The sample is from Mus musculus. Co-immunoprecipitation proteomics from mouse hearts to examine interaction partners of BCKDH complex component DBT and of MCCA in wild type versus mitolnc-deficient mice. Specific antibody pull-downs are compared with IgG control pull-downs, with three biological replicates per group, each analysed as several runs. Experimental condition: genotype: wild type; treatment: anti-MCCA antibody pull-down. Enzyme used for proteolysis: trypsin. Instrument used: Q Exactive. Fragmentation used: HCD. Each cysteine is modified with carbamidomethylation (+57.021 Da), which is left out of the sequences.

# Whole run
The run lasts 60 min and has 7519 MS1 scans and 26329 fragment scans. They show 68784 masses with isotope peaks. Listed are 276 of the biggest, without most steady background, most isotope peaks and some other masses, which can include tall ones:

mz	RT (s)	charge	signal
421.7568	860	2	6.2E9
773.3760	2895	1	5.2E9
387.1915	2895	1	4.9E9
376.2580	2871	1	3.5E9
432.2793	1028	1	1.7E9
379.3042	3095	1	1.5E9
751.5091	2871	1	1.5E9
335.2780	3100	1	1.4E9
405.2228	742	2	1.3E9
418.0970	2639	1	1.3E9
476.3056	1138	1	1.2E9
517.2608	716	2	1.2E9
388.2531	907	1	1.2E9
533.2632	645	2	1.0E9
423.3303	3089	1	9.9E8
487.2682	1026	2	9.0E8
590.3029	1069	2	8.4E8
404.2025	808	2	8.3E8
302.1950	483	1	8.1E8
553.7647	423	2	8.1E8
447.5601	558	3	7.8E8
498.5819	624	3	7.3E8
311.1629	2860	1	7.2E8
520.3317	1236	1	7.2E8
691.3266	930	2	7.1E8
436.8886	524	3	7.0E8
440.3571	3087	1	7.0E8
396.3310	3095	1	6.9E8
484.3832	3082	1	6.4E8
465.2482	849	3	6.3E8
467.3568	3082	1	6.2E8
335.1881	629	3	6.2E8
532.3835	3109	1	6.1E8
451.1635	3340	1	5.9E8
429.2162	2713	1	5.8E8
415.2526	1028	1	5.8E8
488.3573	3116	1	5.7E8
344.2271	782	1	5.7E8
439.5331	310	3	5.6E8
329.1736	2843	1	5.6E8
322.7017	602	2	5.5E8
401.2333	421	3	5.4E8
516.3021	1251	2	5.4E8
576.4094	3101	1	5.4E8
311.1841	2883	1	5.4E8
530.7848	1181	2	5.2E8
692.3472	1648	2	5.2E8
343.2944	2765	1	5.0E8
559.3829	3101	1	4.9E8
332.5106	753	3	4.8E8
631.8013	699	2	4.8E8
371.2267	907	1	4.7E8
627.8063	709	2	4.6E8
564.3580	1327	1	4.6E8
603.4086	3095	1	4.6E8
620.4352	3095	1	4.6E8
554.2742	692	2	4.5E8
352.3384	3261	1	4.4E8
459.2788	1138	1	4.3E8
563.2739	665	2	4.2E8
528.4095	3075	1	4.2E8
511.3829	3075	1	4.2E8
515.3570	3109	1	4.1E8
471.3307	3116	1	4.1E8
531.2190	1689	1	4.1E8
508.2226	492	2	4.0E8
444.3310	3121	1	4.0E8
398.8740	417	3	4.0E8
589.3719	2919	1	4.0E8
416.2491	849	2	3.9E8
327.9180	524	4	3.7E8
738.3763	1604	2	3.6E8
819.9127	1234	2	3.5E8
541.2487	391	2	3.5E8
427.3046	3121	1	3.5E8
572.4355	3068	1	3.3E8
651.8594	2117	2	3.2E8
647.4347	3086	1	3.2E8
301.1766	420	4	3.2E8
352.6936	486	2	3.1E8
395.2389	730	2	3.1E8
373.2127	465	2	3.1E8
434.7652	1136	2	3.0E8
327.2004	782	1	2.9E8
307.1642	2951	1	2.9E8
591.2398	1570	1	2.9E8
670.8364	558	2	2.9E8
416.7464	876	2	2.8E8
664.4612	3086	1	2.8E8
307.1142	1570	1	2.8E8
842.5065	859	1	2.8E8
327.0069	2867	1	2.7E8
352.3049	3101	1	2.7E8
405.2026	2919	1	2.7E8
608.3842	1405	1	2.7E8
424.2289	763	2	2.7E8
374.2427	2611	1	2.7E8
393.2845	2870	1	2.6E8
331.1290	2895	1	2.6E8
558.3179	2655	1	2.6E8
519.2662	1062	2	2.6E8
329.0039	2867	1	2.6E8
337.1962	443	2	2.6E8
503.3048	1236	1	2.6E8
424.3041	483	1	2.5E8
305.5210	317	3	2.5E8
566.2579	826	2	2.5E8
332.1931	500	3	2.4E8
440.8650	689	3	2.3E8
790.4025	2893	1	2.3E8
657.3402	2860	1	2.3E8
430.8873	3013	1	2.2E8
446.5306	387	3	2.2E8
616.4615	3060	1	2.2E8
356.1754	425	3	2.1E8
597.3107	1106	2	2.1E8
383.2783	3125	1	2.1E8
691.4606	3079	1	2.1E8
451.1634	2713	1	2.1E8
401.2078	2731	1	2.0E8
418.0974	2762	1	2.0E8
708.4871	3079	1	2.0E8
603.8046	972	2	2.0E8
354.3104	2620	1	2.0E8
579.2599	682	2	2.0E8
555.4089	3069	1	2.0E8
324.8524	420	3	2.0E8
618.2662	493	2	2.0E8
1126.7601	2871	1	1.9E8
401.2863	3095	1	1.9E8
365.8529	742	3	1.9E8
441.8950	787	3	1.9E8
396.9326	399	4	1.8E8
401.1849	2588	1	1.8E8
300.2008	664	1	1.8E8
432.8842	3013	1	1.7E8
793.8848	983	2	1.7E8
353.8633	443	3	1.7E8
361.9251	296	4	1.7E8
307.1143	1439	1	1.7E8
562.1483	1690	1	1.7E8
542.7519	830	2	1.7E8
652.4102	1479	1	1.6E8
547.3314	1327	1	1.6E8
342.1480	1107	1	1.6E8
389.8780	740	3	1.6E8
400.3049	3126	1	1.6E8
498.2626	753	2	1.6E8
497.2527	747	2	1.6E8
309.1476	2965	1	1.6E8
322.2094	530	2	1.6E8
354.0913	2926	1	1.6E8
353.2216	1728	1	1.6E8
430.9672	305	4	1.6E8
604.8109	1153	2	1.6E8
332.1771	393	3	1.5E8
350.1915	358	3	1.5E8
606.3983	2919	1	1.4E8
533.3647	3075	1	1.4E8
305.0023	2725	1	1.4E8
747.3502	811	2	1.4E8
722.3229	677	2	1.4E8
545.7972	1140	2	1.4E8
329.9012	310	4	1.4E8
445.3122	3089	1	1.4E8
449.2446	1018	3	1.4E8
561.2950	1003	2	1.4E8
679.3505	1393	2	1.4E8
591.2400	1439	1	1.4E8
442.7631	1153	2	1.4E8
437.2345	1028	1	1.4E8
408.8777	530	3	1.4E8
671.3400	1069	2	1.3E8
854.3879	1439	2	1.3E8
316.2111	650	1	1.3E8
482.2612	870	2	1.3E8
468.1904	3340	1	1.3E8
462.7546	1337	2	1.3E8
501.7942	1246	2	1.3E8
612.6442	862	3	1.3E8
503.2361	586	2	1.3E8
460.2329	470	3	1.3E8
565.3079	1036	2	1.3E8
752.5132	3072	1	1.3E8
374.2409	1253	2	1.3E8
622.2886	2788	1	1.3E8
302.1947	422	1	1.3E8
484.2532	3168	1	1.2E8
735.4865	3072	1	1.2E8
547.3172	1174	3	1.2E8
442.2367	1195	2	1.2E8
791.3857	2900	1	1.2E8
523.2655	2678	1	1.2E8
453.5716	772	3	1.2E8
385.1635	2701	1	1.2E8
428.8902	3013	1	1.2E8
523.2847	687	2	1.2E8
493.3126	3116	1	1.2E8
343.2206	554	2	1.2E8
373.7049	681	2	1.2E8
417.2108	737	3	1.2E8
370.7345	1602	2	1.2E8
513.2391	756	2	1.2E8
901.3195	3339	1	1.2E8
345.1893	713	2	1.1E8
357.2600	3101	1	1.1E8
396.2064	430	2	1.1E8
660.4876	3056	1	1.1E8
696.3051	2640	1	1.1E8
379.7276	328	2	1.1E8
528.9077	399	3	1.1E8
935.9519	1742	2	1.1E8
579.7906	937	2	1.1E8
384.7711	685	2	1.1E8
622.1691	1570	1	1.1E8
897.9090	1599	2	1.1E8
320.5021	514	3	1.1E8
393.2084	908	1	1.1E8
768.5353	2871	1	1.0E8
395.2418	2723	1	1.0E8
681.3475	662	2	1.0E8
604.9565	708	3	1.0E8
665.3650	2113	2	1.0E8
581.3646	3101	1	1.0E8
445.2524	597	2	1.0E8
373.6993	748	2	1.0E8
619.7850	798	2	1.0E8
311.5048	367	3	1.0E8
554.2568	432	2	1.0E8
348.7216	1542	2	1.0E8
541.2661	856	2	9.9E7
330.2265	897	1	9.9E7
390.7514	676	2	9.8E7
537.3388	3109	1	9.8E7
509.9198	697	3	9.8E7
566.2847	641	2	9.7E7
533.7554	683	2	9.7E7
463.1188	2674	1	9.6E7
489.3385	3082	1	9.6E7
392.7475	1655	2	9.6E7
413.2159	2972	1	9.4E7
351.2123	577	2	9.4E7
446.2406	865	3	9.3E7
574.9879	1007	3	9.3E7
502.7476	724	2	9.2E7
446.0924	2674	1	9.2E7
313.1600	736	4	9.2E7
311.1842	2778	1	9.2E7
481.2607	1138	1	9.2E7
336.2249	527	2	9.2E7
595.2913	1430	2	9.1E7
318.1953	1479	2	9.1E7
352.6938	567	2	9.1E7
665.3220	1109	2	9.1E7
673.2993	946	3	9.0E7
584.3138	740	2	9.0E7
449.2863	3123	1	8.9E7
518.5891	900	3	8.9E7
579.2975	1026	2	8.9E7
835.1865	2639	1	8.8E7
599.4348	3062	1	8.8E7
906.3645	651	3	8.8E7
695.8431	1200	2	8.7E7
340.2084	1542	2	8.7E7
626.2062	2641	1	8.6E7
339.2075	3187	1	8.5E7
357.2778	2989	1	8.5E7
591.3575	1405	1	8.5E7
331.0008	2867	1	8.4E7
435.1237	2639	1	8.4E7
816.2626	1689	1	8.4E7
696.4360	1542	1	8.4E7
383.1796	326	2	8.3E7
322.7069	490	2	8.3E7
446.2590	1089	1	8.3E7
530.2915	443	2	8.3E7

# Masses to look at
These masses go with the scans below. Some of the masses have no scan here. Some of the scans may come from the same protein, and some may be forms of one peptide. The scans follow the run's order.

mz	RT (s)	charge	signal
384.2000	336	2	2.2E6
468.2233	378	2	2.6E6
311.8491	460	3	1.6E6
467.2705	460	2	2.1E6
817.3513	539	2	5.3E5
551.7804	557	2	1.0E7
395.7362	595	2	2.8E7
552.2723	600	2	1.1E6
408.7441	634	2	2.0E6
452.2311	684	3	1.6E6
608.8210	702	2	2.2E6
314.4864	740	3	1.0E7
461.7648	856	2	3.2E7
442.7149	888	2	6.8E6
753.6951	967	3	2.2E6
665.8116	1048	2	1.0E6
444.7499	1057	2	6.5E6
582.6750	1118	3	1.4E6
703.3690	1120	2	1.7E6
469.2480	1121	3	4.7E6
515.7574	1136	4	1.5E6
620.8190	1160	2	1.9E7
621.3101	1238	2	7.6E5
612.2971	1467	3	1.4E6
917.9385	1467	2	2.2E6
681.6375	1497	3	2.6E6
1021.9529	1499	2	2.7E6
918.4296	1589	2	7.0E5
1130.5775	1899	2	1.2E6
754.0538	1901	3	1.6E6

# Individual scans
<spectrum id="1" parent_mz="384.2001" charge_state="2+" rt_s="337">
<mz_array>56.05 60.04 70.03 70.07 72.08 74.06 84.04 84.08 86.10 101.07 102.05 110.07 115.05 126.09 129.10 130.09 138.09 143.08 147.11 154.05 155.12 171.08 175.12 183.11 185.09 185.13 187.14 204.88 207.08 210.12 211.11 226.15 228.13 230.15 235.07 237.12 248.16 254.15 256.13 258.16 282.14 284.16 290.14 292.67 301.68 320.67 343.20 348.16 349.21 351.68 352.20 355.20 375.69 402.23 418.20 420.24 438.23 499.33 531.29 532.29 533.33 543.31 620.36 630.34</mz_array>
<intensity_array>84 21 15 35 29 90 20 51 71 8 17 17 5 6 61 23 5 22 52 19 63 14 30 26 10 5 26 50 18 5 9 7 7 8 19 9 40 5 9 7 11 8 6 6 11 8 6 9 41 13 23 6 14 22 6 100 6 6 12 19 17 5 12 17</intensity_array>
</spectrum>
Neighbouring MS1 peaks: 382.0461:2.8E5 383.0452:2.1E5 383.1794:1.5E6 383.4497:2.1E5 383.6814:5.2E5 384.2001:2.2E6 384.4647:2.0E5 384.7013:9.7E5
Match: M(+15.99)SIATTK (very high, 99%)
Source protein: Titin (Ttn, A2ASS6)
Assigned peaks: 147.11 -> y1, 248.16 -> y2, 349.21 -> y3, 420.24 -> y4, 533.33 -> y5, 620.36 -> y6, 235.07 -> b2, 348.16 -> b3, 129.10 -> y1-18, 130.09 -> y1-17, 230.15 -> y2-18, 402.23 -> y4-18, 301.68 -> y6-18^2, 171.08 -> b2-64, 284.16 -> b3-64, 355.20 -> b4-64, 207.08 -> a2, 352.20 -> prec-64^2, 375.69 -> prec-17^2, 60.04 -> imm(S), 74.06 -> imm(T), 84.08 -> imm(K-17), 86.10 -> imm(L/I)

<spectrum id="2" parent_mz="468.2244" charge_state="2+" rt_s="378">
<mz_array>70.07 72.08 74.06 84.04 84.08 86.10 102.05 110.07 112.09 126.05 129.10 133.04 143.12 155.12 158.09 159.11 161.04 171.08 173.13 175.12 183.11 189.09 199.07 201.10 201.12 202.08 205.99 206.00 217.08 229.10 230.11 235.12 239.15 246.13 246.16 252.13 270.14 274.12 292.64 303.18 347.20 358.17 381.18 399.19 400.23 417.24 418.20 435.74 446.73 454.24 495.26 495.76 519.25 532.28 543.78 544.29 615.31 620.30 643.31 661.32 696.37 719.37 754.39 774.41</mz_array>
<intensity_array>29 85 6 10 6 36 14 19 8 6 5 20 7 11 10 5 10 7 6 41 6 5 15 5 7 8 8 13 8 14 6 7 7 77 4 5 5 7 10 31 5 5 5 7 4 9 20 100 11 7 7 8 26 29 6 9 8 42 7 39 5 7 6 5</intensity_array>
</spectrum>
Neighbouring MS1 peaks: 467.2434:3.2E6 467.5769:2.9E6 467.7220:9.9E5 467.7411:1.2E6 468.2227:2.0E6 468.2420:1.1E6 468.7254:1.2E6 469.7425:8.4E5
Match: ESVTTDAGR (very high, 99%)
Source protein: Titin (Ttn, A2ASS6)
Assigned peaks: 175.12 -> y1, 303.18 -> y3, 418.20 -> y4, 519.25 -> y5, 620.30 -> y6, 719.37 -> y7, 217.08 -> b2, 158.09 -> y1-17, 199.07 -> b2-18, 399.19 -> b4-18, 102.05 -> a1, 189.09 -> a2, 72.08 -> imm(V), 74.06 -> imm(T), 84.04 -> imm(E-18), 112.09 -> imm(R-17)

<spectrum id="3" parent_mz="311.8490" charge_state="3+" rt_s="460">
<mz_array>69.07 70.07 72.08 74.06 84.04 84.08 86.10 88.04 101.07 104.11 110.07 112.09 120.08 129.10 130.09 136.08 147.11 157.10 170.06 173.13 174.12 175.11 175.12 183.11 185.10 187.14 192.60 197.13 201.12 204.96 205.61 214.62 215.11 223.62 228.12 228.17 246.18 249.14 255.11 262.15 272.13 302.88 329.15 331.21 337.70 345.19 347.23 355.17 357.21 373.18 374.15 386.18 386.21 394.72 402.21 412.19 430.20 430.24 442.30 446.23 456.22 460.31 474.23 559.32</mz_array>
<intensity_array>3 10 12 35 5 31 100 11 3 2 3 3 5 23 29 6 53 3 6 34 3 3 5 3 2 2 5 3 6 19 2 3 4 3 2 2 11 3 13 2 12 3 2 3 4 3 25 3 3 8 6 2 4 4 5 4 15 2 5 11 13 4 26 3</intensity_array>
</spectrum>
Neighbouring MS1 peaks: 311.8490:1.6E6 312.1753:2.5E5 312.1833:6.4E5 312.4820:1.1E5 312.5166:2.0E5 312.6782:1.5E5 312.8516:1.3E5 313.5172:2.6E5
Match: DRTTLTVK (very high, 99%)
Source protein: Titin (Ttn, A2ASS6)
Assigned peaks: 147.11 -> y1, 74.06 -> y1^2, 246.18 -> y2, 347.23 -> y3, 174.12 -> y3^2, 460.31 -> y4, 272.13 -> b2, 373.18 -> b3, 474.23 -> b4, 129.10 -> y1-18, 130.09 -> y1-17, 228.17 -> y2-18, 442.30 -> y4-18, 255.11 -> b2-17, 355.17 -> b3-18, 456.22 -> b4-18, 88.04 -> a1, 345.19 -> a3, 446.23 -> a4, 173.13 -> TV-28 internal, 183.11 -> TV-18 internal, 201.12 -> TV internal, 72.08 -> imm(V), 84.08 -> imm(K-17), 86.10 -> imm(L/I), 112.09 -> imm(R-17)

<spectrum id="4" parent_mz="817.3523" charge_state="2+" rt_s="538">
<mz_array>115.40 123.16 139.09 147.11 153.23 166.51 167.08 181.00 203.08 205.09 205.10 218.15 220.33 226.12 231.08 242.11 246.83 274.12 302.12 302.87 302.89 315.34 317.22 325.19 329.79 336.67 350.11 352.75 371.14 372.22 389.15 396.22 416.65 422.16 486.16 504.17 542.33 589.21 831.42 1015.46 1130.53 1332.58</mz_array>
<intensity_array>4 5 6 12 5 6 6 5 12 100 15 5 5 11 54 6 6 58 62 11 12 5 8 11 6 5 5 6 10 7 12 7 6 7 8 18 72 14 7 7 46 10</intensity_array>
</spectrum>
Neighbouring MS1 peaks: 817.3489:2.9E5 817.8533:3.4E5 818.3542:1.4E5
Match: (+42.01)-MGASDPSDSSDPQVAK (high, 90%)
Source protein: Titin (Ttn, A2ASS6)
Assigned peaks: 147.11 -> y1, 218.15 -> y2, 317.22 -> y3, 542.33 -> y5, 831.42 -> y8, 1130.53 -> y11, 1332.58 -> y13, 231.08 -> b2, 302.12 -> b3, 389.15 -> b4, 504.17 -> b5, 1015.46 -> y10-18, 371.14 -> b4-18, 486.16 -> b5-18, 203.08 -> a2, 274.12 -> a3, 226.12 -> PQ internal, 325.19 -> PQV internal, 396.22 -> PQVA internal, 589.21 -> PSDSSD internal

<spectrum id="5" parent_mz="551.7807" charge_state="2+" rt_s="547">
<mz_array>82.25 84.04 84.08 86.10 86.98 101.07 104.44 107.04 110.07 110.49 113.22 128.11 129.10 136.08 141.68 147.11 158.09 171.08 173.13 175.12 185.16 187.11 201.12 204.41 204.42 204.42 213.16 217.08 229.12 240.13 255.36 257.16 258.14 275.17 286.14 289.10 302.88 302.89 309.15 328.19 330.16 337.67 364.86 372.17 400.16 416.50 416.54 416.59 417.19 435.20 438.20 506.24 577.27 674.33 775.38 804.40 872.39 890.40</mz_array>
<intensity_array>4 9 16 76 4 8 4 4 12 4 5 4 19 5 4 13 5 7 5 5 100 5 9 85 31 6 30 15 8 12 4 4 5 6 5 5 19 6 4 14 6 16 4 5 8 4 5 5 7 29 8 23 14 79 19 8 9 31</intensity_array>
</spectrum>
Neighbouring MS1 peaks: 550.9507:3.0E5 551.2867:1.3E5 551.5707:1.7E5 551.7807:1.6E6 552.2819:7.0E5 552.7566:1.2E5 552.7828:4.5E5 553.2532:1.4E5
Match: VLDTPAACQK (very high, 99%)
Source protein: Titin (Ttn, A2ASS6)
Assigned peaks: 147.11 -> y1, 275.17 -> y2, 435.20 -> y3, 506.24 -> y4, 577.27 -> y5, 674.33 -> y6, 337.67 -> y6^2, 775.38 -> y7, 890.40 -> y8, 213.16 -> b2, 328.19 -> b3, 129.10 -> y1-18, 257.16 -> y2-18, 258.14 -> y2-17, 417.19 -> y3-18, 872.39 -> y8-18, 185.16 -> a2, 201.12 -> LD-28 internal, 217.08 -> DT internal, 229.12 -> LD internal, 240.13 -> PAA internal, 289.10 -> CQ internal, 330.16 -> LDT internal, 400.16 -> PAAC internal, 84.04 -> imm(Q-17), 84.08 -> imm(K-17), 86.10 -> imm(L/I), 101.07 -> imm(Q)

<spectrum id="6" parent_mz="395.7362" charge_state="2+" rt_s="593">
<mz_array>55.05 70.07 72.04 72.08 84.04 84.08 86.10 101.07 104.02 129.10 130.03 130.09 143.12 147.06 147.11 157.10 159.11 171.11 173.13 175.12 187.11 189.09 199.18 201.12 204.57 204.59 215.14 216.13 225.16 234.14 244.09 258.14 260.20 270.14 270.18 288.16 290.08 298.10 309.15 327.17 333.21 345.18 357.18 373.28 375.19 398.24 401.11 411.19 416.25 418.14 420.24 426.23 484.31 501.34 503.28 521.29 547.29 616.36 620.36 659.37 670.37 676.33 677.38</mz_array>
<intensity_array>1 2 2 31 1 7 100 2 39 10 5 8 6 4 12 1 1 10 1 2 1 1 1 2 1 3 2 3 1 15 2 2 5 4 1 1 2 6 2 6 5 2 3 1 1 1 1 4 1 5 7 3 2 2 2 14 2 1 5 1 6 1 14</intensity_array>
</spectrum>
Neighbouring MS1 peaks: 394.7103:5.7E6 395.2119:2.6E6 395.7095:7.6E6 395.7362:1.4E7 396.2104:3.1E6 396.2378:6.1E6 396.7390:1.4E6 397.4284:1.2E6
Match: LGVTSVSK (very high, 99%)
Source protein: Titin (Ttn, A2ASS6)
Assigned peaks: 147.11 -> y1, 234.14 -> y2, 333.21 -> y3, 420.24 -> y4, 521.29 -> y5, 620.36 -> y6, 677.38 -> y7, 171.11 -> b2, 270.18 -> b3, 129.10 -> y1-18, 130.09 -> y1-17, 216.13 -> y2-18, 503.28 -> y5-18, 659.37 -> y7-18, 143.12 -> a2, 157.10 -> GV internal, 159.11 -> SV-28 internal, 173.13 -> VT-28 internal, 187.11 -> SV internal, 189.09 -> TS internal, 201.12 -> VT internal, 258.14 -> GVT internal, 270.14 -> VTS-18 internal, 288.16 -> VTS internal, 345.18 -> GVTS internal, 375.19 -> TSVS internal, 72.08 -> imm(V), 84.08 -> imm(K-17), 86.10 -> imm(L/I)

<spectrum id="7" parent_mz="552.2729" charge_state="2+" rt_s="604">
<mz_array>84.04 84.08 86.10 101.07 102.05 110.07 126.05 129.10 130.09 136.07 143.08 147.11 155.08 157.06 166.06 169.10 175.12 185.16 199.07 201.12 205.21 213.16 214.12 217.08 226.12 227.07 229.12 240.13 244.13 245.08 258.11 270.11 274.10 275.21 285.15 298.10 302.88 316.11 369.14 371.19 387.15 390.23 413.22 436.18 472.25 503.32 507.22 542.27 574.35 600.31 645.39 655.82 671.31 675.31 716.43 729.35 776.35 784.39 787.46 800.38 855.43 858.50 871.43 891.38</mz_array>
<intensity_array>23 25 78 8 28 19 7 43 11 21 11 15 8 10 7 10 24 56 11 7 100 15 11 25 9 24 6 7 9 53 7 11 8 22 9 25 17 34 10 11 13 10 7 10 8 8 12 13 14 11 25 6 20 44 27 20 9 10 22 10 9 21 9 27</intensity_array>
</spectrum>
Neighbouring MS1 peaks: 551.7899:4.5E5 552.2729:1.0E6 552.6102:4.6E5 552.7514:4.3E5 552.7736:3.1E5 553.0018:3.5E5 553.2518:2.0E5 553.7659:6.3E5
Compared with scan 5, the neutral mass is about 0.98 Da heavier. The peaks in common include that scan's b2 and y1. Moved by the same mass: scan 5's y3 to 436.18, y4 to 507.22, y6 to 675.31, y7 to 776.35, y8 to 891.38.
Match: VLDTPAACQ(+0.98)K (high, 90%)
Source protein: Titin (Ttn, A2ASS6)
Assigned peaks: 147.11 -> y1, 436.18 -> y3, 507.22 -> y4, 675.31 -> y6, 776.35 -> y7, 891.38 -> y8, 213.16 -> b2, 129.10 -> y1-18, 130.09 -> y1-17, 185.16 -> a2, 240.13 -> PAA internal, 84.08 -> imm(K-17), 86.10 -> imm(L/I)

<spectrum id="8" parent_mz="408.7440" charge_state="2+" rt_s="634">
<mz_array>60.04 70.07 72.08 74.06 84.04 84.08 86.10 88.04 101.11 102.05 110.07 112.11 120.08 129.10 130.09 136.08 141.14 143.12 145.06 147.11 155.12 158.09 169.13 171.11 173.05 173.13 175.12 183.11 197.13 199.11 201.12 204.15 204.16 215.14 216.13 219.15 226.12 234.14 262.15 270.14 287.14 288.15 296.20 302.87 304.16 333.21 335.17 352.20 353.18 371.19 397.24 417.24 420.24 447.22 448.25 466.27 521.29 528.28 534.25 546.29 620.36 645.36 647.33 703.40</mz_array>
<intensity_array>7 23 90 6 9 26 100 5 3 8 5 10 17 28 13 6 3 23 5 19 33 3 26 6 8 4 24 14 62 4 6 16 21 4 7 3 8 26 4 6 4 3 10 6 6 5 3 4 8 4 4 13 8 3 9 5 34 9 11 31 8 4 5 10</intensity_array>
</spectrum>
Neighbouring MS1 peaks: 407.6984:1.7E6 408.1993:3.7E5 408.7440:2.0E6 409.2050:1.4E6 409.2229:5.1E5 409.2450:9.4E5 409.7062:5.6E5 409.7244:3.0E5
Match: no confident match

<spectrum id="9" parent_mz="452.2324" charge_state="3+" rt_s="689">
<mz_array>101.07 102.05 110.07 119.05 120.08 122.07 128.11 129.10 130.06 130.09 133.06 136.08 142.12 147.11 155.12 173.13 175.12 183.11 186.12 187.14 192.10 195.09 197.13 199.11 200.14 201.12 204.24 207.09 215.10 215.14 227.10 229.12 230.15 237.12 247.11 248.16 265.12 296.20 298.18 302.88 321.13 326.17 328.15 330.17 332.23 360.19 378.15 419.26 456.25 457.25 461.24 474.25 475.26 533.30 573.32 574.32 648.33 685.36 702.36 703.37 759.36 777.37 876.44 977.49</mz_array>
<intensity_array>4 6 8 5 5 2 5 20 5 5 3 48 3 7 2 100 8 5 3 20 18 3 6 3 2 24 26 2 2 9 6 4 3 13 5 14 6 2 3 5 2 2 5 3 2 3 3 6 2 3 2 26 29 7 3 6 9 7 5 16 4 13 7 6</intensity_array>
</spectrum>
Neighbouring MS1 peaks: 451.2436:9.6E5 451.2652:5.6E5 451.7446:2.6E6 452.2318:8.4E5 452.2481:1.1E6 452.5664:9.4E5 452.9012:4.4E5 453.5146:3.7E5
Match: YTLTVEN(+0.98)NSGKK (high, 95%)
Source protein: Titin (Ttn, A2ASS6)
Assigned peaks: 147.11 -> y1, 332.23 -> y3, 419.26 -> y4, 533.30 -> y5, 648.33 -> y6, 777.37 -> y7, 876.44 -> y8, 977.49 -> y9, 265.12 -> b2, 129.10 -> y1-18, 130.09 -> y1-17, 759.36 -> y7-18, 247.11 -> b2-18, 360.19 -> b3-18, 461.24 -> b4-18, 237.12 -> a2, 330.17 -> TVE internal, 102.05 -> imm(E), 136.08 -> imm(Y)

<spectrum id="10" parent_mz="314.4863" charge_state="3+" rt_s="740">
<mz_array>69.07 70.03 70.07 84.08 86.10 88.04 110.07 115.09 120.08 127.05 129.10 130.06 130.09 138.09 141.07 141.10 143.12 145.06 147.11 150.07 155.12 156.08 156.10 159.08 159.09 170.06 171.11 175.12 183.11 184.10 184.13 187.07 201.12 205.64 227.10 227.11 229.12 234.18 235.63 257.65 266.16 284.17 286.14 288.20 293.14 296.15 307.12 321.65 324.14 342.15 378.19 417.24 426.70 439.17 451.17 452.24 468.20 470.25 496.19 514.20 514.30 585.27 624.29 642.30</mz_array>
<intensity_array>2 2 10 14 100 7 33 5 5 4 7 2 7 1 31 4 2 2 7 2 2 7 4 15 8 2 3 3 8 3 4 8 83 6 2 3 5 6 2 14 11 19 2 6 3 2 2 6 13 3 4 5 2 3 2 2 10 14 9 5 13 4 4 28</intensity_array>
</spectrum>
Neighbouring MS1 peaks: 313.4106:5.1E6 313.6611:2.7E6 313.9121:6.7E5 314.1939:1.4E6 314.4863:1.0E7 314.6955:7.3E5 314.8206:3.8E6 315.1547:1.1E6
Match: ADLGDWHK (very high, 99%)
Source protein: Titin (Ttn, A2ASS6)
Assigned peaks: 147.11 -> y1, 284.17 -> y2, 470.25 -> y3, 235.63 -> y3^2, 585.27 -> y4, 293.14 -> y4^2, 642.30 -> y5, 321.65 -> y5^2, 378.19 -> y6^2, 187.07 -> b2, 129.10 -> y1-18, 130.09 -> y1-17, 266.16 -> y2-18, 452.24 -> y3-18, 227.11 -> y3-17^2, 624.29 -> y5-18, 426.70 -> y7-18^2, 159.08 -> a2, 143.12 -> LG-28 internal, 171.11 -> LG internal, 201.12 -> DL-28 internal, 229.12 -> DL internal, 286.14 -> DLG internal, 296.15 -> WH-28 internal, 324.14 -> WH internal, 439.17 -> DWH internal, 496.19 -> GDWH internal, 84.08 -> imm(K-17), 86.10 -> imm(L/I), 88.04 -> imm(D), 110.07 -> imm(H), 159.09 -> imm(W)

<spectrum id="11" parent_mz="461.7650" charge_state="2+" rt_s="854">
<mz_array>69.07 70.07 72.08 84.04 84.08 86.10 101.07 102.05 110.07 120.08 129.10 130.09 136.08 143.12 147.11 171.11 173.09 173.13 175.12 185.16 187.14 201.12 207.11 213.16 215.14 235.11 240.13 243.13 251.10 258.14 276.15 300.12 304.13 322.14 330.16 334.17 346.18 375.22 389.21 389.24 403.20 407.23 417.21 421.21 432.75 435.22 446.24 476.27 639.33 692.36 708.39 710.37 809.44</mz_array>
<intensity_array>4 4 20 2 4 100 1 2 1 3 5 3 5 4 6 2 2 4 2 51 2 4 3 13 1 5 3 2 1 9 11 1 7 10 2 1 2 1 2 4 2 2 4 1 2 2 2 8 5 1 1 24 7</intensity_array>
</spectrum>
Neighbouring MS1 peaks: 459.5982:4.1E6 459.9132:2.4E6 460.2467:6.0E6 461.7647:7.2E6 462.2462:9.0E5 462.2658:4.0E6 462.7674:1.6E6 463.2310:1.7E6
Match: IVAYSIEK (very high, 99%)
Source protein: Titin (Ttn, A2ASS6)
Assigned peaks: 147.11 -> y1, 276.15 -> y2, 389.24 -> y3, 476.27 -> y4, 639.33 -> y5, 710.37 -> y6, 809.44 -> y7, 213.16 -> b2, 129.10 -> y1-18, 130.09 -> y1-17, 258.14 -> y2-18, 692.36 -> y6-18, 185.16 -> a2, 143.12 -> VA-28 internal, 171.11 -> VA internal, 173.13 -> SI-28 internal, 201.12 -> SI internal, 207.11 -> AY-28 internal, 215.14 -> IE-28 internal, 235.11 -> AY internal, 243.13 -> IE internal, 251.10 -> YS internal, 304.13 -> AYS-18 internal, 322.14 -> AYS internal, 330.16 -> SIE internal, 334.17 -> VAY internal, 421.21 -> VAYS internal, 435.22 -> AYSI internal, 72.08 -> imm(V), 84.04 -> imm(E-18), 84.08 -> imm(K-17), 86.10 -> imm(L/I), 102.05 -> imm(E), 136.08 -> imm(Y)

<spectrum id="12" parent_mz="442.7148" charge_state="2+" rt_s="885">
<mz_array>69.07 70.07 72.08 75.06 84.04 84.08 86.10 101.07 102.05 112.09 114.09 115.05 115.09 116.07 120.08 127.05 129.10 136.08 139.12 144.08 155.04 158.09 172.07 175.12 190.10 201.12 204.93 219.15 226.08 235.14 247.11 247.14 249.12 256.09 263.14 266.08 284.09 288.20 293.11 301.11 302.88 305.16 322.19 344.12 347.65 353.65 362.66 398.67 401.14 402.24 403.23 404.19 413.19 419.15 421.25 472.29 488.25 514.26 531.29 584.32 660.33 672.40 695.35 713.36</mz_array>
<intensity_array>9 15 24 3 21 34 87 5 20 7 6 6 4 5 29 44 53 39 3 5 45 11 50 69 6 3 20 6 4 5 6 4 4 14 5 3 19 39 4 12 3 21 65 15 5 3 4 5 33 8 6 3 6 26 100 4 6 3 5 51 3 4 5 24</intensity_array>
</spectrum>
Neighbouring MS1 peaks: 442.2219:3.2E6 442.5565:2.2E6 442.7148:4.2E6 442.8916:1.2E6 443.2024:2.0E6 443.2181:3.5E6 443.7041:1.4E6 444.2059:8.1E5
Match: GNEYVFR (very high, 99%)
Source protein: Titin (Ttn, A2ASS6)
Assigned peaks: 175.12 -> y1, 322.19 -> y2, 421.25 -> y3, 584.32 -> y4, 713.36 -> y5, 172.07 -> b2, 301.11 -> b3, 158.09 -> y1-17, 305.16 -> y2-17, 695.35 -> y5-18, 155.04 -> b2-17, 284.09 -> b3-17, 144.08 -> a2, 219.15 -> VF-28 internal, 235.14 -> YV-28 internal, 247.14 -> VF internal, 263.14 -> YV internal, 293.11 -> EY internal, 72.08 -> imm(V), 84.04 -> imm(E-18), 102.05 -> imm(E), 112.09 -> imm(R-17), 120.08 -> imm(F), 136.08 -> imm(Y)

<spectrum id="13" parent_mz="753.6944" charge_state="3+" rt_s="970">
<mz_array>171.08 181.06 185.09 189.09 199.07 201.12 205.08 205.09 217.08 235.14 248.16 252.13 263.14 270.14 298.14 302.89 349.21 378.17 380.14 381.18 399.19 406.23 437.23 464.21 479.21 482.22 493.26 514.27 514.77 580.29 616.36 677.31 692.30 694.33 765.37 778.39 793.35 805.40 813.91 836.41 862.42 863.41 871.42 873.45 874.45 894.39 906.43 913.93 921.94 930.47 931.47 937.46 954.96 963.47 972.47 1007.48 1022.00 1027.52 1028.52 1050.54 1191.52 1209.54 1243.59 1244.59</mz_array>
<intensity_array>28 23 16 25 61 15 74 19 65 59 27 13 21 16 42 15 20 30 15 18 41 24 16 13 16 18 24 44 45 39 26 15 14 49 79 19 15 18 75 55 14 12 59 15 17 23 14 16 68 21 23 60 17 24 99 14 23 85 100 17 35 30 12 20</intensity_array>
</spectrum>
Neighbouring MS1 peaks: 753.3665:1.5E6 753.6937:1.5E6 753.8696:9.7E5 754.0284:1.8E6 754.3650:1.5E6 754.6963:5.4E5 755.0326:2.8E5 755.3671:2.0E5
Match: ESVTTDAGRYEITAANSSGTTK (very high, 99%)
Source protein: Titin (Ttn, A2ASS6)
Assigned peaks: 248.16 -> y2, 349.21 -> y3, 406.23 -> y4, 493.26 -> y5, 580.29 -> y6, 694.33 -> y7, 765.37 -> y8, 836.41 -> y9, 937.46 -> y10, 1050.54 -> y11, 778.39 -> y15^2, 813.91 -> y16^2, 871.42 -> y17^2, 921.94 -> y18^2, 972.47 -> y19^2, 1022.00 -> y20^2, 217.08 -> b2, 1209.54 -> b11, 677.31 -> y7-17, 805.40 -> y16-17^2, 963.47 -> y19-18^2, 199.07 -> b2-18, 298.14 -> b3-18, 399.19 -> b4-18, 1191.52 -> b11-18, 189.09 -> a2, 201.12 -> VT internal
Apparently also in the isolation window: VYDTPGPCPSVSVK/2 at m/z 753.37, with 263.14 -> b2, 378.17 -> b3, 479.21 -> b4, 616.36 -> y6, 873.45 -> y8, 930.47 -> y9, 1027.52 -> y10, 1243.59 -> y12

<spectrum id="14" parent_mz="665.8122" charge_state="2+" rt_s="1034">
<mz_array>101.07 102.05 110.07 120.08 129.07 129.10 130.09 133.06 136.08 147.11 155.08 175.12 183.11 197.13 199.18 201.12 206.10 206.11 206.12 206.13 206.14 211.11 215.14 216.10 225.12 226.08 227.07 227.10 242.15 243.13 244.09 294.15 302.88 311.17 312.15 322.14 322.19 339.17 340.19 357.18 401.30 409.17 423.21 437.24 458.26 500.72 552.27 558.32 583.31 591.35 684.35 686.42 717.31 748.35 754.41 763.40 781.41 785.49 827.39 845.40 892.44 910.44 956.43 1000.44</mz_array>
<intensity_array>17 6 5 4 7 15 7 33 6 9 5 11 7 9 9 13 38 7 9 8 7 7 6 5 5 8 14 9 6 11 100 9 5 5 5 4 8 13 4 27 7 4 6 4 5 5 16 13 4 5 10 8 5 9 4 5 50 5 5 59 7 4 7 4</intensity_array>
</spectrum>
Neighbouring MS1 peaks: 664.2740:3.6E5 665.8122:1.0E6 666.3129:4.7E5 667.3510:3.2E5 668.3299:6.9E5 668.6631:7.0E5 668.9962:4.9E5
Match: DQLEPPEIDM(+15.99)K (very high, 99%)
Source protein: Titin (Ttn, A2ASS6)
Assigned peaks: 147.11 -> y1, 294.15 -> y2, 409.17 -> y3, 748.35 -> y6, 845.40 -> y7, 423.21 -> y7^2, 244.09 -> b2, 357.18 -> b3, 129.10 -> y1-18, 130.09 -> y1-17, 458.26 -> y4-64, 684.35 -> y6-64, 781.41 -> y7-64, 827.39 -> y7-18, 956.43 -> y8-18, 226.08 -> b2-18, 227.07 -> b2-17, 339.17 -> b3-18, 216.10 -> a2, 340.19 -> LEP internal, 437.24 -> LEPP internal, 552.27 -> PPEID internal, 101.07 -> imm(Q), 102.05 -> imm(E)

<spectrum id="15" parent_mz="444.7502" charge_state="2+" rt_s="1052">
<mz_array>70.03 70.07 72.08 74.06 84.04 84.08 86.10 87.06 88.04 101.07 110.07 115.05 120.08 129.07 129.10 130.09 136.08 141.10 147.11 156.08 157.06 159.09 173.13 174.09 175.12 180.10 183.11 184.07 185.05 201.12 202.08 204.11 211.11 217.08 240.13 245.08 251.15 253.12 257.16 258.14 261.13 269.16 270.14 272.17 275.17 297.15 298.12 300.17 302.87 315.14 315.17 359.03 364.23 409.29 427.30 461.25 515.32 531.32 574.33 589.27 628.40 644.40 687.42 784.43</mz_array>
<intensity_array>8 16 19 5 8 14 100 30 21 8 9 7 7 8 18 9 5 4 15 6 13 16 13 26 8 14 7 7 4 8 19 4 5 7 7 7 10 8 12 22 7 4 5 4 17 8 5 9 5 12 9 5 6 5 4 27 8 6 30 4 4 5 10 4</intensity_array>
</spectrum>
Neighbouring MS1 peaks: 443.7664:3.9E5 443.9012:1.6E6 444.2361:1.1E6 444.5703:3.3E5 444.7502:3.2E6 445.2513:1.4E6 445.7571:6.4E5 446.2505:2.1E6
Match: NSILWQK (very high, 99%)
Source protein: Titin (Ttn, A2ASS6)
Assigned peaks: 147.11 -> y1, 275.17 -> y2, 461.25 -> y3, 574.33 -> y4, 687.42 -> y5, 202.08 -> b2, 315.17 -> b3, 129.10 -> y1-18, 130.09 -> y1-17, 257.16 -> y2-18, 258.14 -> y2-17, 184.07 -> b2-18, 185.05 -> b2-17, 297.15 -> b3-18, 87.06 -> a1, 174.09 -> a2, 173.13 -> SI-28 internal, 183.11 -> SI-18 internal, 201.12 -> SI internal, 272.17 -> LW-28 internal, 300.17 -> LW internal, 315.14 -> WQ internal, 84.04 -> imm(Q-17), 84.08 -> imm(K-17), 86.10 -> imm(L/I), 101.07 -> imm(Q), 159.09 -> imm(W)

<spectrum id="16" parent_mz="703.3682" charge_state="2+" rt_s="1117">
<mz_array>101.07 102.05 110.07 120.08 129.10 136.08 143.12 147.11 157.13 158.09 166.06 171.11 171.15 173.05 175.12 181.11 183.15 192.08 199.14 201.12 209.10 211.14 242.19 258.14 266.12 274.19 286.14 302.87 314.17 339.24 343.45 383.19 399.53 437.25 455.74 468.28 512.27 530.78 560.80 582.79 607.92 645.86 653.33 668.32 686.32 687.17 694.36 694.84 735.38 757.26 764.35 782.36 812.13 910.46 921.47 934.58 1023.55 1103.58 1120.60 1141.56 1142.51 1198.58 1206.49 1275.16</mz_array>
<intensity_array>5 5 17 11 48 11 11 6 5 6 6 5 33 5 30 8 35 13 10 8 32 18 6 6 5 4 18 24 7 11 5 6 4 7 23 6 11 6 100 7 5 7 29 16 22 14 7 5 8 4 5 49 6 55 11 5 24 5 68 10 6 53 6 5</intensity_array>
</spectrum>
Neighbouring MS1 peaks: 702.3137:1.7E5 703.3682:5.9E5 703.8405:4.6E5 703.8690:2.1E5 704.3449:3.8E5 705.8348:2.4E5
Match: DGLPLKESEYVR (very high, 99%)
Source protein: Titin (Ttn, A2ASS6)
Assigned peaks: 175.12 -> y1, 274.19 -> y2, 437.25 -> y3, 653.33 -> y5, 782.36 -> y6, 910.46 -> y7, 455.74 -> y7^2, 1023.55 -> y8, 512.27 -> y8^2, 1120.60 -> y9, 560.80 -> y9^2, 645.86 -> y11^2, 173.05 -> b2, 286.14 -> b3, 383.19 -> b4, 158.09 -> y1-17, 764.35 -> y6-18, 258.14 -> a3, 694.36 -> prec-18^2, 143.12 -> GL-28 internal, 171.11 -> GL internal, 183.15 -> LP-28 internal, 211.14 -> LP internal, 242.19 -> LK internal, 339.24 -> PLK internal, 468.28 -> PLKE internal, 102.05 -> imm(E), 136.08 -> imm(Y)

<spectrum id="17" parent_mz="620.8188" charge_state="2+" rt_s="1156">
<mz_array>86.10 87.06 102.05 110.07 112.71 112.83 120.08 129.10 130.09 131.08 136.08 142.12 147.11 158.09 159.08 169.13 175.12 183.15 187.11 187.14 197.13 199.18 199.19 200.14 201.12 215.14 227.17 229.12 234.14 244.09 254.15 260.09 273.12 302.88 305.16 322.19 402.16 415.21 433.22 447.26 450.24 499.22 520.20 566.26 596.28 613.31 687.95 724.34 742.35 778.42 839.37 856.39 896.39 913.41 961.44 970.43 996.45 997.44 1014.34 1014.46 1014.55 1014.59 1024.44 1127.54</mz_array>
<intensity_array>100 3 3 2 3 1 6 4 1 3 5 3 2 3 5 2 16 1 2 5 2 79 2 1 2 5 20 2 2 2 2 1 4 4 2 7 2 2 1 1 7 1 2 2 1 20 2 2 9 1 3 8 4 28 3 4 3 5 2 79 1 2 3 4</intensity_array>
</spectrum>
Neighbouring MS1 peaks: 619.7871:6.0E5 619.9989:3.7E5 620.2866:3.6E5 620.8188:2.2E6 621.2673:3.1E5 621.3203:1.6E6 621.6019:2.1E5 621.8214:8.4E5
Match: LITGNEYQFR (very high, 99%)
Source protein: Titin (Ttn, A2ASS6)
Assigned peaks: 175.12 -> y1, 322.19 -> y2, 450.24 -> y3, 613.31 -> y4, 742.35 -> y5, 856.39 -> y6, 913.41 -> y7, 1014.46 -> y8, 1127.54 -> y9, 227.17 -> b2, 158.09 -> y1-17, 305.16 -> y2-17, 433.22 -> y3-17, 596.28 -> y4-17, 724.34 -> y5-18, 839.37 -> y6-17, 896.39 -> y7-17, 996.45 -> y8-18, 997.44 -> y8-17, 499.22 -> y8-17^2, 199.18 -> a2, 131.08 -> TG-28 internal, 159.08 -> TG internal, 187.14 -> IT-28 internal, 197.13 -> IT-18 internal, 215.14 -> IT internal, 244.09 -> NE internal, 273.12 -> TGN internal, 402.16 -> TGNE internal, 86.10 -> imm(L/I), 87.06 -> imm(N), 102.05 -> imm(E), 120.08 -> imm(F), 136.08 -> imm(Y)

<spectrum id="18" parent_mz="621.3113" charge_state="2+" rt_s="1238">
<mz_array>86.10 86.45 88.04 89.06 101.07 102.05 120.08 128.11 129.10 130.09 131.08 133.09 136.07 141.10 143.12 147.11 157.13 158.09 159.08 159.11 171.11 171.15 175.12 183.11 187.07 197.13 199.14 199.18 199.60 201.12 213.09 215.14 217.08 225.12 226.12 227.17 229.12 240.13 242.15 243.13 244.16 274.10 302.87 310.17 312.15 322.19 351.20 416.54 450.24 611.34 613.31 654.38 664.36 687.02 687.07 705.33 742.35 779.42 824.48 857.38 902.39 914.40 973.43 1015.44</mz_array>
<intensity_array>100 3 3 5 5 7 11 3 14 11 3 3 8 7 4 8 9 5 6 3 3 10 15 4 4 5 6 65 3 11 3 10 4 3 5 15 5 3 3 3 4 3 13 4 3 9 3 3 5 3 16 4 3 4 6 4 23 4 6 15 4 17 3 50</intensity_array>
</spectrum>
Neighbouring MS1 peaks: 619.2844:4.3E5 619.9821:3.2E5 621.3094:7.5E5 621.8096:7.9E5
Relative to scan 17, the neutral mass is about 0.98 Da heavier. The peaks in common include that scan's b2, y1, y2, y3, y4 and y5. Shifted by that mass: scan 17's y6 to 857.38, y7 to 914.40, y8 to 1015.44.
Match: LITGN(+0.98)EYQFR (very high, 99%)
Source protein: Titin (Ttn, A2ASS6)
Assigned peaks: 175.12 -> y1, 322.19 -> y2, 450.24 -> y3, 613.31 -> y4, 742.35 -> y5, 857.38 -> y6, 914.40 -> y7, 1015.44 -> y8, 227.17 -> b2, 158.09 -> y1-17, 199.18 -> a2, 131.08 -> TG-28 internal, 159.08 -> TG internal, 197.13 -> IT-18 internal, 215.14 -> IT internal, 86.10 -> imm(L/I), 101.07 -> imm(Q), 102.05 -> imm(E), 120.08 -> imm(F), 136.07 -> imm(Y)

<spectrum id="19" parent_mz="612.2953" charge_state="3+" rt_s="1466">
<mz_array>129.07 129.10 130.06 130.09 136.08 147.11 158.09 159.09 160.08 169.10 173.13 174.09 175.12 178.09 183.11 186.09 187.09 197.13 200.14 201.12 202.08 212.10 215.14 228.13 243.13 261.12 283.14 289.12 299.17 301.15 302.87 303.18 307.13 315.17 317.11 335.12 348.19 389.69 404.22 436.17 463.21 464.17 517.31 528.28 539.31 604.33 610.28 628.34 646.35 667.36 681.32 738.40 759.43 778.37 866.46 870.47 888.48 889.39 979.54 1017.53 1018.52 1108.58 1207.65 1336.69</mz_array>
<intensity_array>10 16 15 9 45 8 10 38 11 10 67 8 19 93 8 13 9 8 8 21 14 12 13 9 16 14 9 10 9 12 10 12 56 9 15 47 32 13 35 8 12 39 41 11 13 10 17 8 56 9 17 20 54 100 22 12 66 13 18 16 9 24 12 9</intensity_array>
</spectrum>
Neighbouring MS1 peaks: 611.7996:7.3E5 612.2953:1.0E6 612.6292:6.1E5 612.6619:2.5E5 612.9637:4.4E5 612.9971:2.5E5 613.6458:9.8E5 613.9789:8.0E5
Match: NSVNLSWQQPAFDGGSK (very high, 99%)
Source protein: Titin (Ttn, A2ASS6)
Assigned peaks: 147.11 -> y1, 348.19 -> y4, 463.21 -> y5, 610.28 -> y6, 681.32 -> y7, 778.37 -> y8, 389.69 -> y8^2, 202.08 -> b2, 301.15 -> b3, 528.28 -> b5, 129.10 -> y1-18, 130.09 -> y1-17, 283.14 -> b3-18, 174.09 -> a2, 317.11 -> DGGS internal, 159.09 -> imm(W)
Apparently also in the isolation window: TVNALEVELQAQHNLR/3 at m/z 612.33, with 175.12 -> y1, 201.12 -> b2, 315.17 -> b3, 539.31 -> y4, 667.36 -> y5, 738.40 -> y6, 866.46 -> y7, 979.54 -> y8, 1108.58 -> y9, 1207.65 -> y10, 1336.69 -> y11

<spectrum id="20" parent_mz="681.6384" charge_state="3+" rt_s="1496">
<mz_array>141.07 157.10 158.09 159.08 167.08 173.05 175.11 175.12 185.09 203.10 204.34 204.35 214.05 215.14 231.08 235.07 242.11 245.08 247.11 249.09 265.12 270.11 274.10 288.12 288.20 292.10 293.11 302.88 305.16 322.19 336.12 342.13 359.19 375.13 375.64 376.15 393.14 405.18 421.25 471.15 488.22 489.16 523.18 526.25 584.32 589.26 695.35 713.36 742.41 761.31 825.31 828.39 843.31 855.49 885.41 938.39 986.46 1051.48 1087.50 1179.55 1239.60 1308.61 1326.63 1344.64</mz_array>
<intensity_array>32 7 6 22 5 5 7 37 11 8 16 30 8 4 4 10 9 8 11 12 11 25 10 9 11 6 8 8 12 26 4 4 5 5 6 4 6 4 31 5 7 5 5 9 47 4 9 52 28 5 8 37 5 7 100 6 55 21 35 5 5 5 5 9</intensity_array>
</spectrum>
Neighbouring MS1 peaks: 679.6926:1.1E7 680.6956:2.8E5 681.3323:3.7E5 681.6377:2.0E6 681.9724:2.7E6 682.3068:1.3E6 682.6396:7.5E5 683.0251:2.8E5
Match: GTEYTM(+15.99)SGLTTGDEYVFR (very high, 99%)
Source protein: Titin (Ttn, A2ASS6)
Assigned peaks: 175.12 -> y1, 322.19 -> y2, 421.25 -> y3, 584.32 -> y4, 713.36 -> y5, 828.39 -> y6, 885.41 -> y7, 986.46 -> y8, 1087.50 -> y9, 1344.64 -> y12, 159.08 -> b2, 288.12 -> b3, 843.31 -> b8, 158.09 -> y1-17, 305.16 -> y2-17, 695.35 -> y5-18, 1239.60 -> y11-18, 1326.63 -> y12-18, 141.07 -> b2-18, 270.11 -> b3-18, 825.31 -> b8-18, 938.39 -> b9-18, 173.05 -> GD internal, 175.11 -> TT-28 internal, 185.09 -> TT-18 internal, 203.10 -> TT internal, 215.14 -> LT internal, 231.08 -> TM(+15.99)-18 internal, 235.07 -> M(+15.99)S internal, 245.08 -> DE internal, 247.11 -> YT-18 internal, 249.09 -> TM(+15.99) internal, 265.12 -> YT internal, 274.10 -> TGD internal, 292.10 -> M(+15.99)SG internal, 293.11 -> EY internal, 336.12 -> TM(+15.99)S internal, 359.19 -> SGLT internal, 393.14 -> TM(+15.99)SG internal, 405.18 -> M(+15.99)SGL internal

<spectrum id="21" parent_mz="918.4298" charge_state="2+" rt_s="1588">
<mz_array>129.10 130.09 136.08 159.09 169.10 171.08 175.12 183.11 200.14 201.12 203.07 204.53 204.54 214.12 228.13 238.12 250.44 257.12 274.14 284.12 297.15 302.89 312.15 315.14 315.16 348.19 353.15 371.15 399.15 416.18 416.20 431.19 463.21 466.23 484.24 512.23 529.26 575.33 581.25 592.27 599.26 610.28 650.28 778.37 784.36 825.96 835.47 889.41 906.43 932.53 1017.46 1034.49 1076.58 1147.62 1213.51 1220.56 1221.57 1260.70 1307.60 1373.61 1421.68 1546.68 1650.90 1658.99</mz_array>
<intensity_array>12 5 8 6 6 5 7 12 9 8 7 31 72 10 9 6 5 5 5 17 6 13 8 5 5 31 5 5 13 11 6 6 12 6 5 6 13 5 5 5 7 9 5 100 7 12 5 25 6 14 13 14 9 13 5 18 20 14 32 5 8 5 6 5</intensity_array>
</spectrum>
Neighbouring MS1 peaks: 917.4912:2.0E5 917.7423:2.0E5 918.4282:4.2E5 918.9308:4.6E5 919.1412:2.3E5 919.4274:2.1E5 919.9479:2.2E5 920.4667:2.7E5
Compared with scan 19, the neutral mass is about 0.98 Da heavier. Shared peaks include scan 19's y4, y5, y6 and y8. Shifted by that mass: scan 19's b2 to 203.07, b5 to 529.26.
Match: N(+0.98)SVNLSWQQPAFDGGSK (high, 95%)
Source protein: Titin (Ttn, A2ASS6)
Assigned peaks: 348.19 -> y4, 463.21 -> y5, 610.28 -> y6, 778.37 -> y8, 906.43 -> y9, 1034.49 -> y10, 1220.56 -> y11, 1307.60 -> y12, 203.07 -> b2, 416.18 -> b4, 529.26 -> b5, 129.10 -> y1-18, 130.09 -> y1-17, 592.27 -> y6-18, 889.41 -> y9-17, 1017.46 -> y10-17, 284.12 -> b3-18, 399.15 -> b4-17, 512.23 -> b5-17, 599.26 -> b6-17, 784.36 -> b7-18, 274.14 -> a3, 169.10 -> PA internal, 183.11 -> LS-18 internal, 200.14 -> NL-28 internal, 201.12 -> LS internal, 214.12 -> VN internal, 228.13 -> NL internal, 257.12 -> QQ internal, 297.15 -> QPA internal, 315.14 -> WQ internal, 315.16 -> NLS internal, 431.19 -> PAFD internal, 159.09 -> imm(W), 1221.57 -> y11+i

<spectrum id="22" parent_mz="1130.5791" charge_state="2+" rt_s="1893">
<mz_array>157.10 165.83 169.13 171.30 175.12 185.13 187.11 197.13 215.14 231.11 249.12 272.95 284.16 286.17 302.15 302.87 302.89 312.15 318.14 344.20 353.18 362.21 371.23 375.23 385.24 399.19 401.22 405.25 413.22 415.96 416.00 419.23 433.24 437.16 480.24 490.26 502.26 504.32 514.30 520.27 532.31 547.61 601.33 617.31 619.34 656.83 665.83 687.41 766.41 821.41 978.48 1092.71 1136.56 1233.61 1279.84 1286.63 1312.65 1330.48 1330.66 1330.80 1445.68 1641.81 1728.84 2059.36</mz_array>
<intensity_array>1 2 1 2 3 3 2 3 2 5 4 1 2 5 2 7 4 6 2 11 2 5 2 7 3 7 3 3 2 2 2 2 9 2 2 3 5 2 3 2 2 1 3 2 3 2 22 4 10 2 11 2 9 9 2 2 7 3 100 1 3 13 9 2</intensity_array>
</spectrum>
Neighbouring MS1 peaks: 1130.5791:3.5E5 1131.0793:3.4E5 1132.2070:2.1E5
Match: FTLAVSPVDPPGTPDYIDVTR (very high, 99%)
Source protein: Titin (Ttn, A2ASS6)
Assigned peaks: 175.12 -> y1, 375.23 -> y3, 490.26 -> y4, 766.41 -> y6, 978.48 -> y8, 1136.56 -> y10, 1233.61 -> y11, 617.31 -> y11^2, 1330.66 -> y12, 665.83 -> y12^2, 1445.68 -> y13, 1641.81 -> y15, 821.41 -> y15^2, 1728.84 -> y16, 249.12 -> b2, 362.21 -> b3, 433.24 -> b4, 532.31 -> b5, 619.34 -> b6, 1312.65 -> y12-18, 656.83 -> y12-18^2, 231.11 -> b2-18, 344.20 -> b3-18, 514.30 -> b5-18, 601.33 -> b6-18, 405.25 -> a4, 504.32 -> a5, 169.13 -> PV-28 internal, 185.13 -> LA internal, 187.11 -> VS internal, 197.13 -> PV internal, 215.14 -> TL internal, 284.16 -> VSP internal, 286.17 -> TLA internal, 312.15 -> PVD internal, 353.18 -> PPGT internal, 371.23 -> LAVS internal, 385.24 -> TLAV internal, 399.19 -> SPVD internal

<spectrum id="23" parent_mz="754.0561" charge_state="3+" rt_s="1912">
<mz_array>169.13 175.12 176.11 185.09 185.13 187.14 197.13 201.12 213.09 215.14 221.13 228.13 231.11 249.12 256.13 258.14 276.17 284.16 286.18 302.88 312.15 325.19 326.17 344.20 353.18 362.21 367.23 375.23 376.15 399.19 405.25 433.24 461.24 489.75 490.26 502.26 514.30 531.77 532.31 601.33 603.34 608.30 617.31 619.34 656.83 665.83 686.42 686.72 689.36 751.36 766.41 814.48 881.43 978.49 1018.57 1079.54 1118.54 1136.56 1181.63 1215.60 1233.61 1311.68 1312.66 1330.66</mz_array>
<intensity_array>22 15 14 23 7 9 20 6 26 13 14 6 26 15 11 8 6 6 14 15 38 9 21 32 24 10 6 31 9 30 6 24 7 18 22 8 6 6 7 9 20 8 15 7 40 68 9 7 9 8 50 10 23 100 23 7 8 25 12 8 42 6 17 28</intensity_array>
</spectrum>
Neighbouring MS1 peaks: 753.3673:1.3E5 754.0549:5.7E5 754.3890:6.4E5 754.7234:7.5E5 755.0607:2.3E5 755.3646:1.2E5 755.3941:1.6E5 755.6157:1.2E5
Same neutral mass as scan 22, at another charge and at about the same time. The peaks in common include scan 22's y4, y6, y8, y10, y11, y11^2, y12 and y12^2.
Match: FTLAVSPVDPPGTPDYIDVTR (very high, 99%)
Source protein: Titin (Ttn, A2ASS6)
Assigned peaks: 175.12 -> y1, 276.17 -> y2, 375.23 -> y3, 490.26 -> y4, 603.34 -> y5, 766.41 -> y6, 881.43 -> y7, 978.49 -> y8, 489.75 -> y8^2, 1079.54 -> y9, 1136.56 -> y10, 1233.61 -> y11, 617.31 -> y11^2, 1330.66 -> y12, 665.83 -> y12^2, 249.12 -> b2, 362.21 -> b3, 433.24 -> b4, 532.31 -> b5, 619.34 -> b6, 1181.63 -> b12, 1118.54 -> y10-18, 1215.60 -> y11-18, 608.30 -> y11-18^2, 1312.66 -> y12-18, 656.83 -> y12-18^2, 231.11 -> b2-18, 344.20 -> b3-18, 514.30 -> b5-18, 601.33 -> b6-18, 221.13 -> a2, 405.25 -> a4, 169.13 -> PV-28 internal, 185.09 -> SP internal, 185.13 -> LA internal, 187.14 -> TL-28 internal, 197.13 -> PV internal, 201.12 -> VT internal, 213.09 -> DP internal, 215.14 -> TL internal, 256.13 -> PGT internal, 258.14 -> AVS internal, 284.16 -> VSP internal, 286.18 -> TLA internal, 312.15 -> PVD internal, 353.18 -> PPGT internal, 376.15 -> PDY internal, 399.19 -> SPVD internal

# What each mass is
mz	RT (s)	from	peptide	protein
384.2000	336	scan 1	M(+15.99)SIATTK	Ttn
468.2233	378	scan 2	ESVTTDAGR	Ttn
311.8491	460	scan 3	DRTTLTVK	Ttn
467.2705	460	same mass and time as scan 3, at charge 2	DRTTLTVK	Ttn
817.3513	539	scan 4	(+42.01)-MGASDPSDSSDPQVAK	Ttn
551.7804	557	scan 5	VLDTPAACQK	Ttn
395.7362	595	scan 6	LGVTSVSK	Ttn
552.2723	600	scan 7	VLDTPAACQ(+0.98)K	Ttn
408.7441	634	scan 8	unlabelled	-
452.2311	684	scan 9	YTLTVEN(+0.98)NSGKK	Ttn
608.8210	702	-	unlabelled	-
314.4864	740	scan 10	ADLGDWHK	Ttn
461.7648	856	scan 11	IVAYSIEK	Ttn
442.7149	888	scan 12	GNEYVFR	Ttn
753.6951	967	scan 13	ESVTTDAGRYEITAANSSGTTK	Ttn
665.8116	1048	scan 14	DQLEPPEIDM(+15.99)K	Ttn
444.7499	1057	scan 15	NSILWQK	Ttn
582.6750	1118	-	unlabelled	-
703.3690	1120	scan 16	DGLPLKESEYVR	Ttn
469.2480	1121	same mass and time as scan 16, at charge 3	DGLPLKESEYVR	Ttn
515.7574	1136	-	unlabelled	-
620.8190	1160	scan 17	LITGNEYQFR	Ttn
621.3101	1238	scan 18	LITGN(+0.98)EYQFR	Ttn
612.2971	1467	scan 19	NSVNLSWQQPAFDGGSK	Ttn
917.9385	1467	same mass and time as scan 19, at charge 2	NSVNLSWQQPAFDGGSK	Ttn
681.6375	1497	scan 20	GTEYTM(+15.99)SGLTTGDEYVFR	Ttn
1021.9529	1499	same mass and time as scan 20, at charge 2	GTEYTM(+15.99)SGLTTGDEYVFR	Ttn
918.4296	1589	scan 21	N(+0.98)SVNLSWQQPAFDGGSK	Ttn
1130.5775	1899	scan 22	FTLAVSPVDPPGTPDYIDVTR	Ttn
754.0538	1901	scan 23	FTLAVSPVDPPGTPDYIDVTR	Ttn

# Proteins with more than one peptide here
- Scans 1, 2, 3, 4, 5, 6, 7, 9, 10, 11, 12, 13, 14, 15, 16, 17, 18, 19, 20, 21, 22 and 23: 18 peptides of Titin (Ttn, A2ASS6). These scans cover residues 27928-27945, 27952-27967, 28170-28177, 28258-28268, 28327-28348, 28501-28507, 28571-28587, 28822-28828, 29151-29160, 29389-29400, 29637-29657, 29675-29682, 29905-29914, 30084-30091, 30215-30226 and 30483-30497 of its 35213 residues.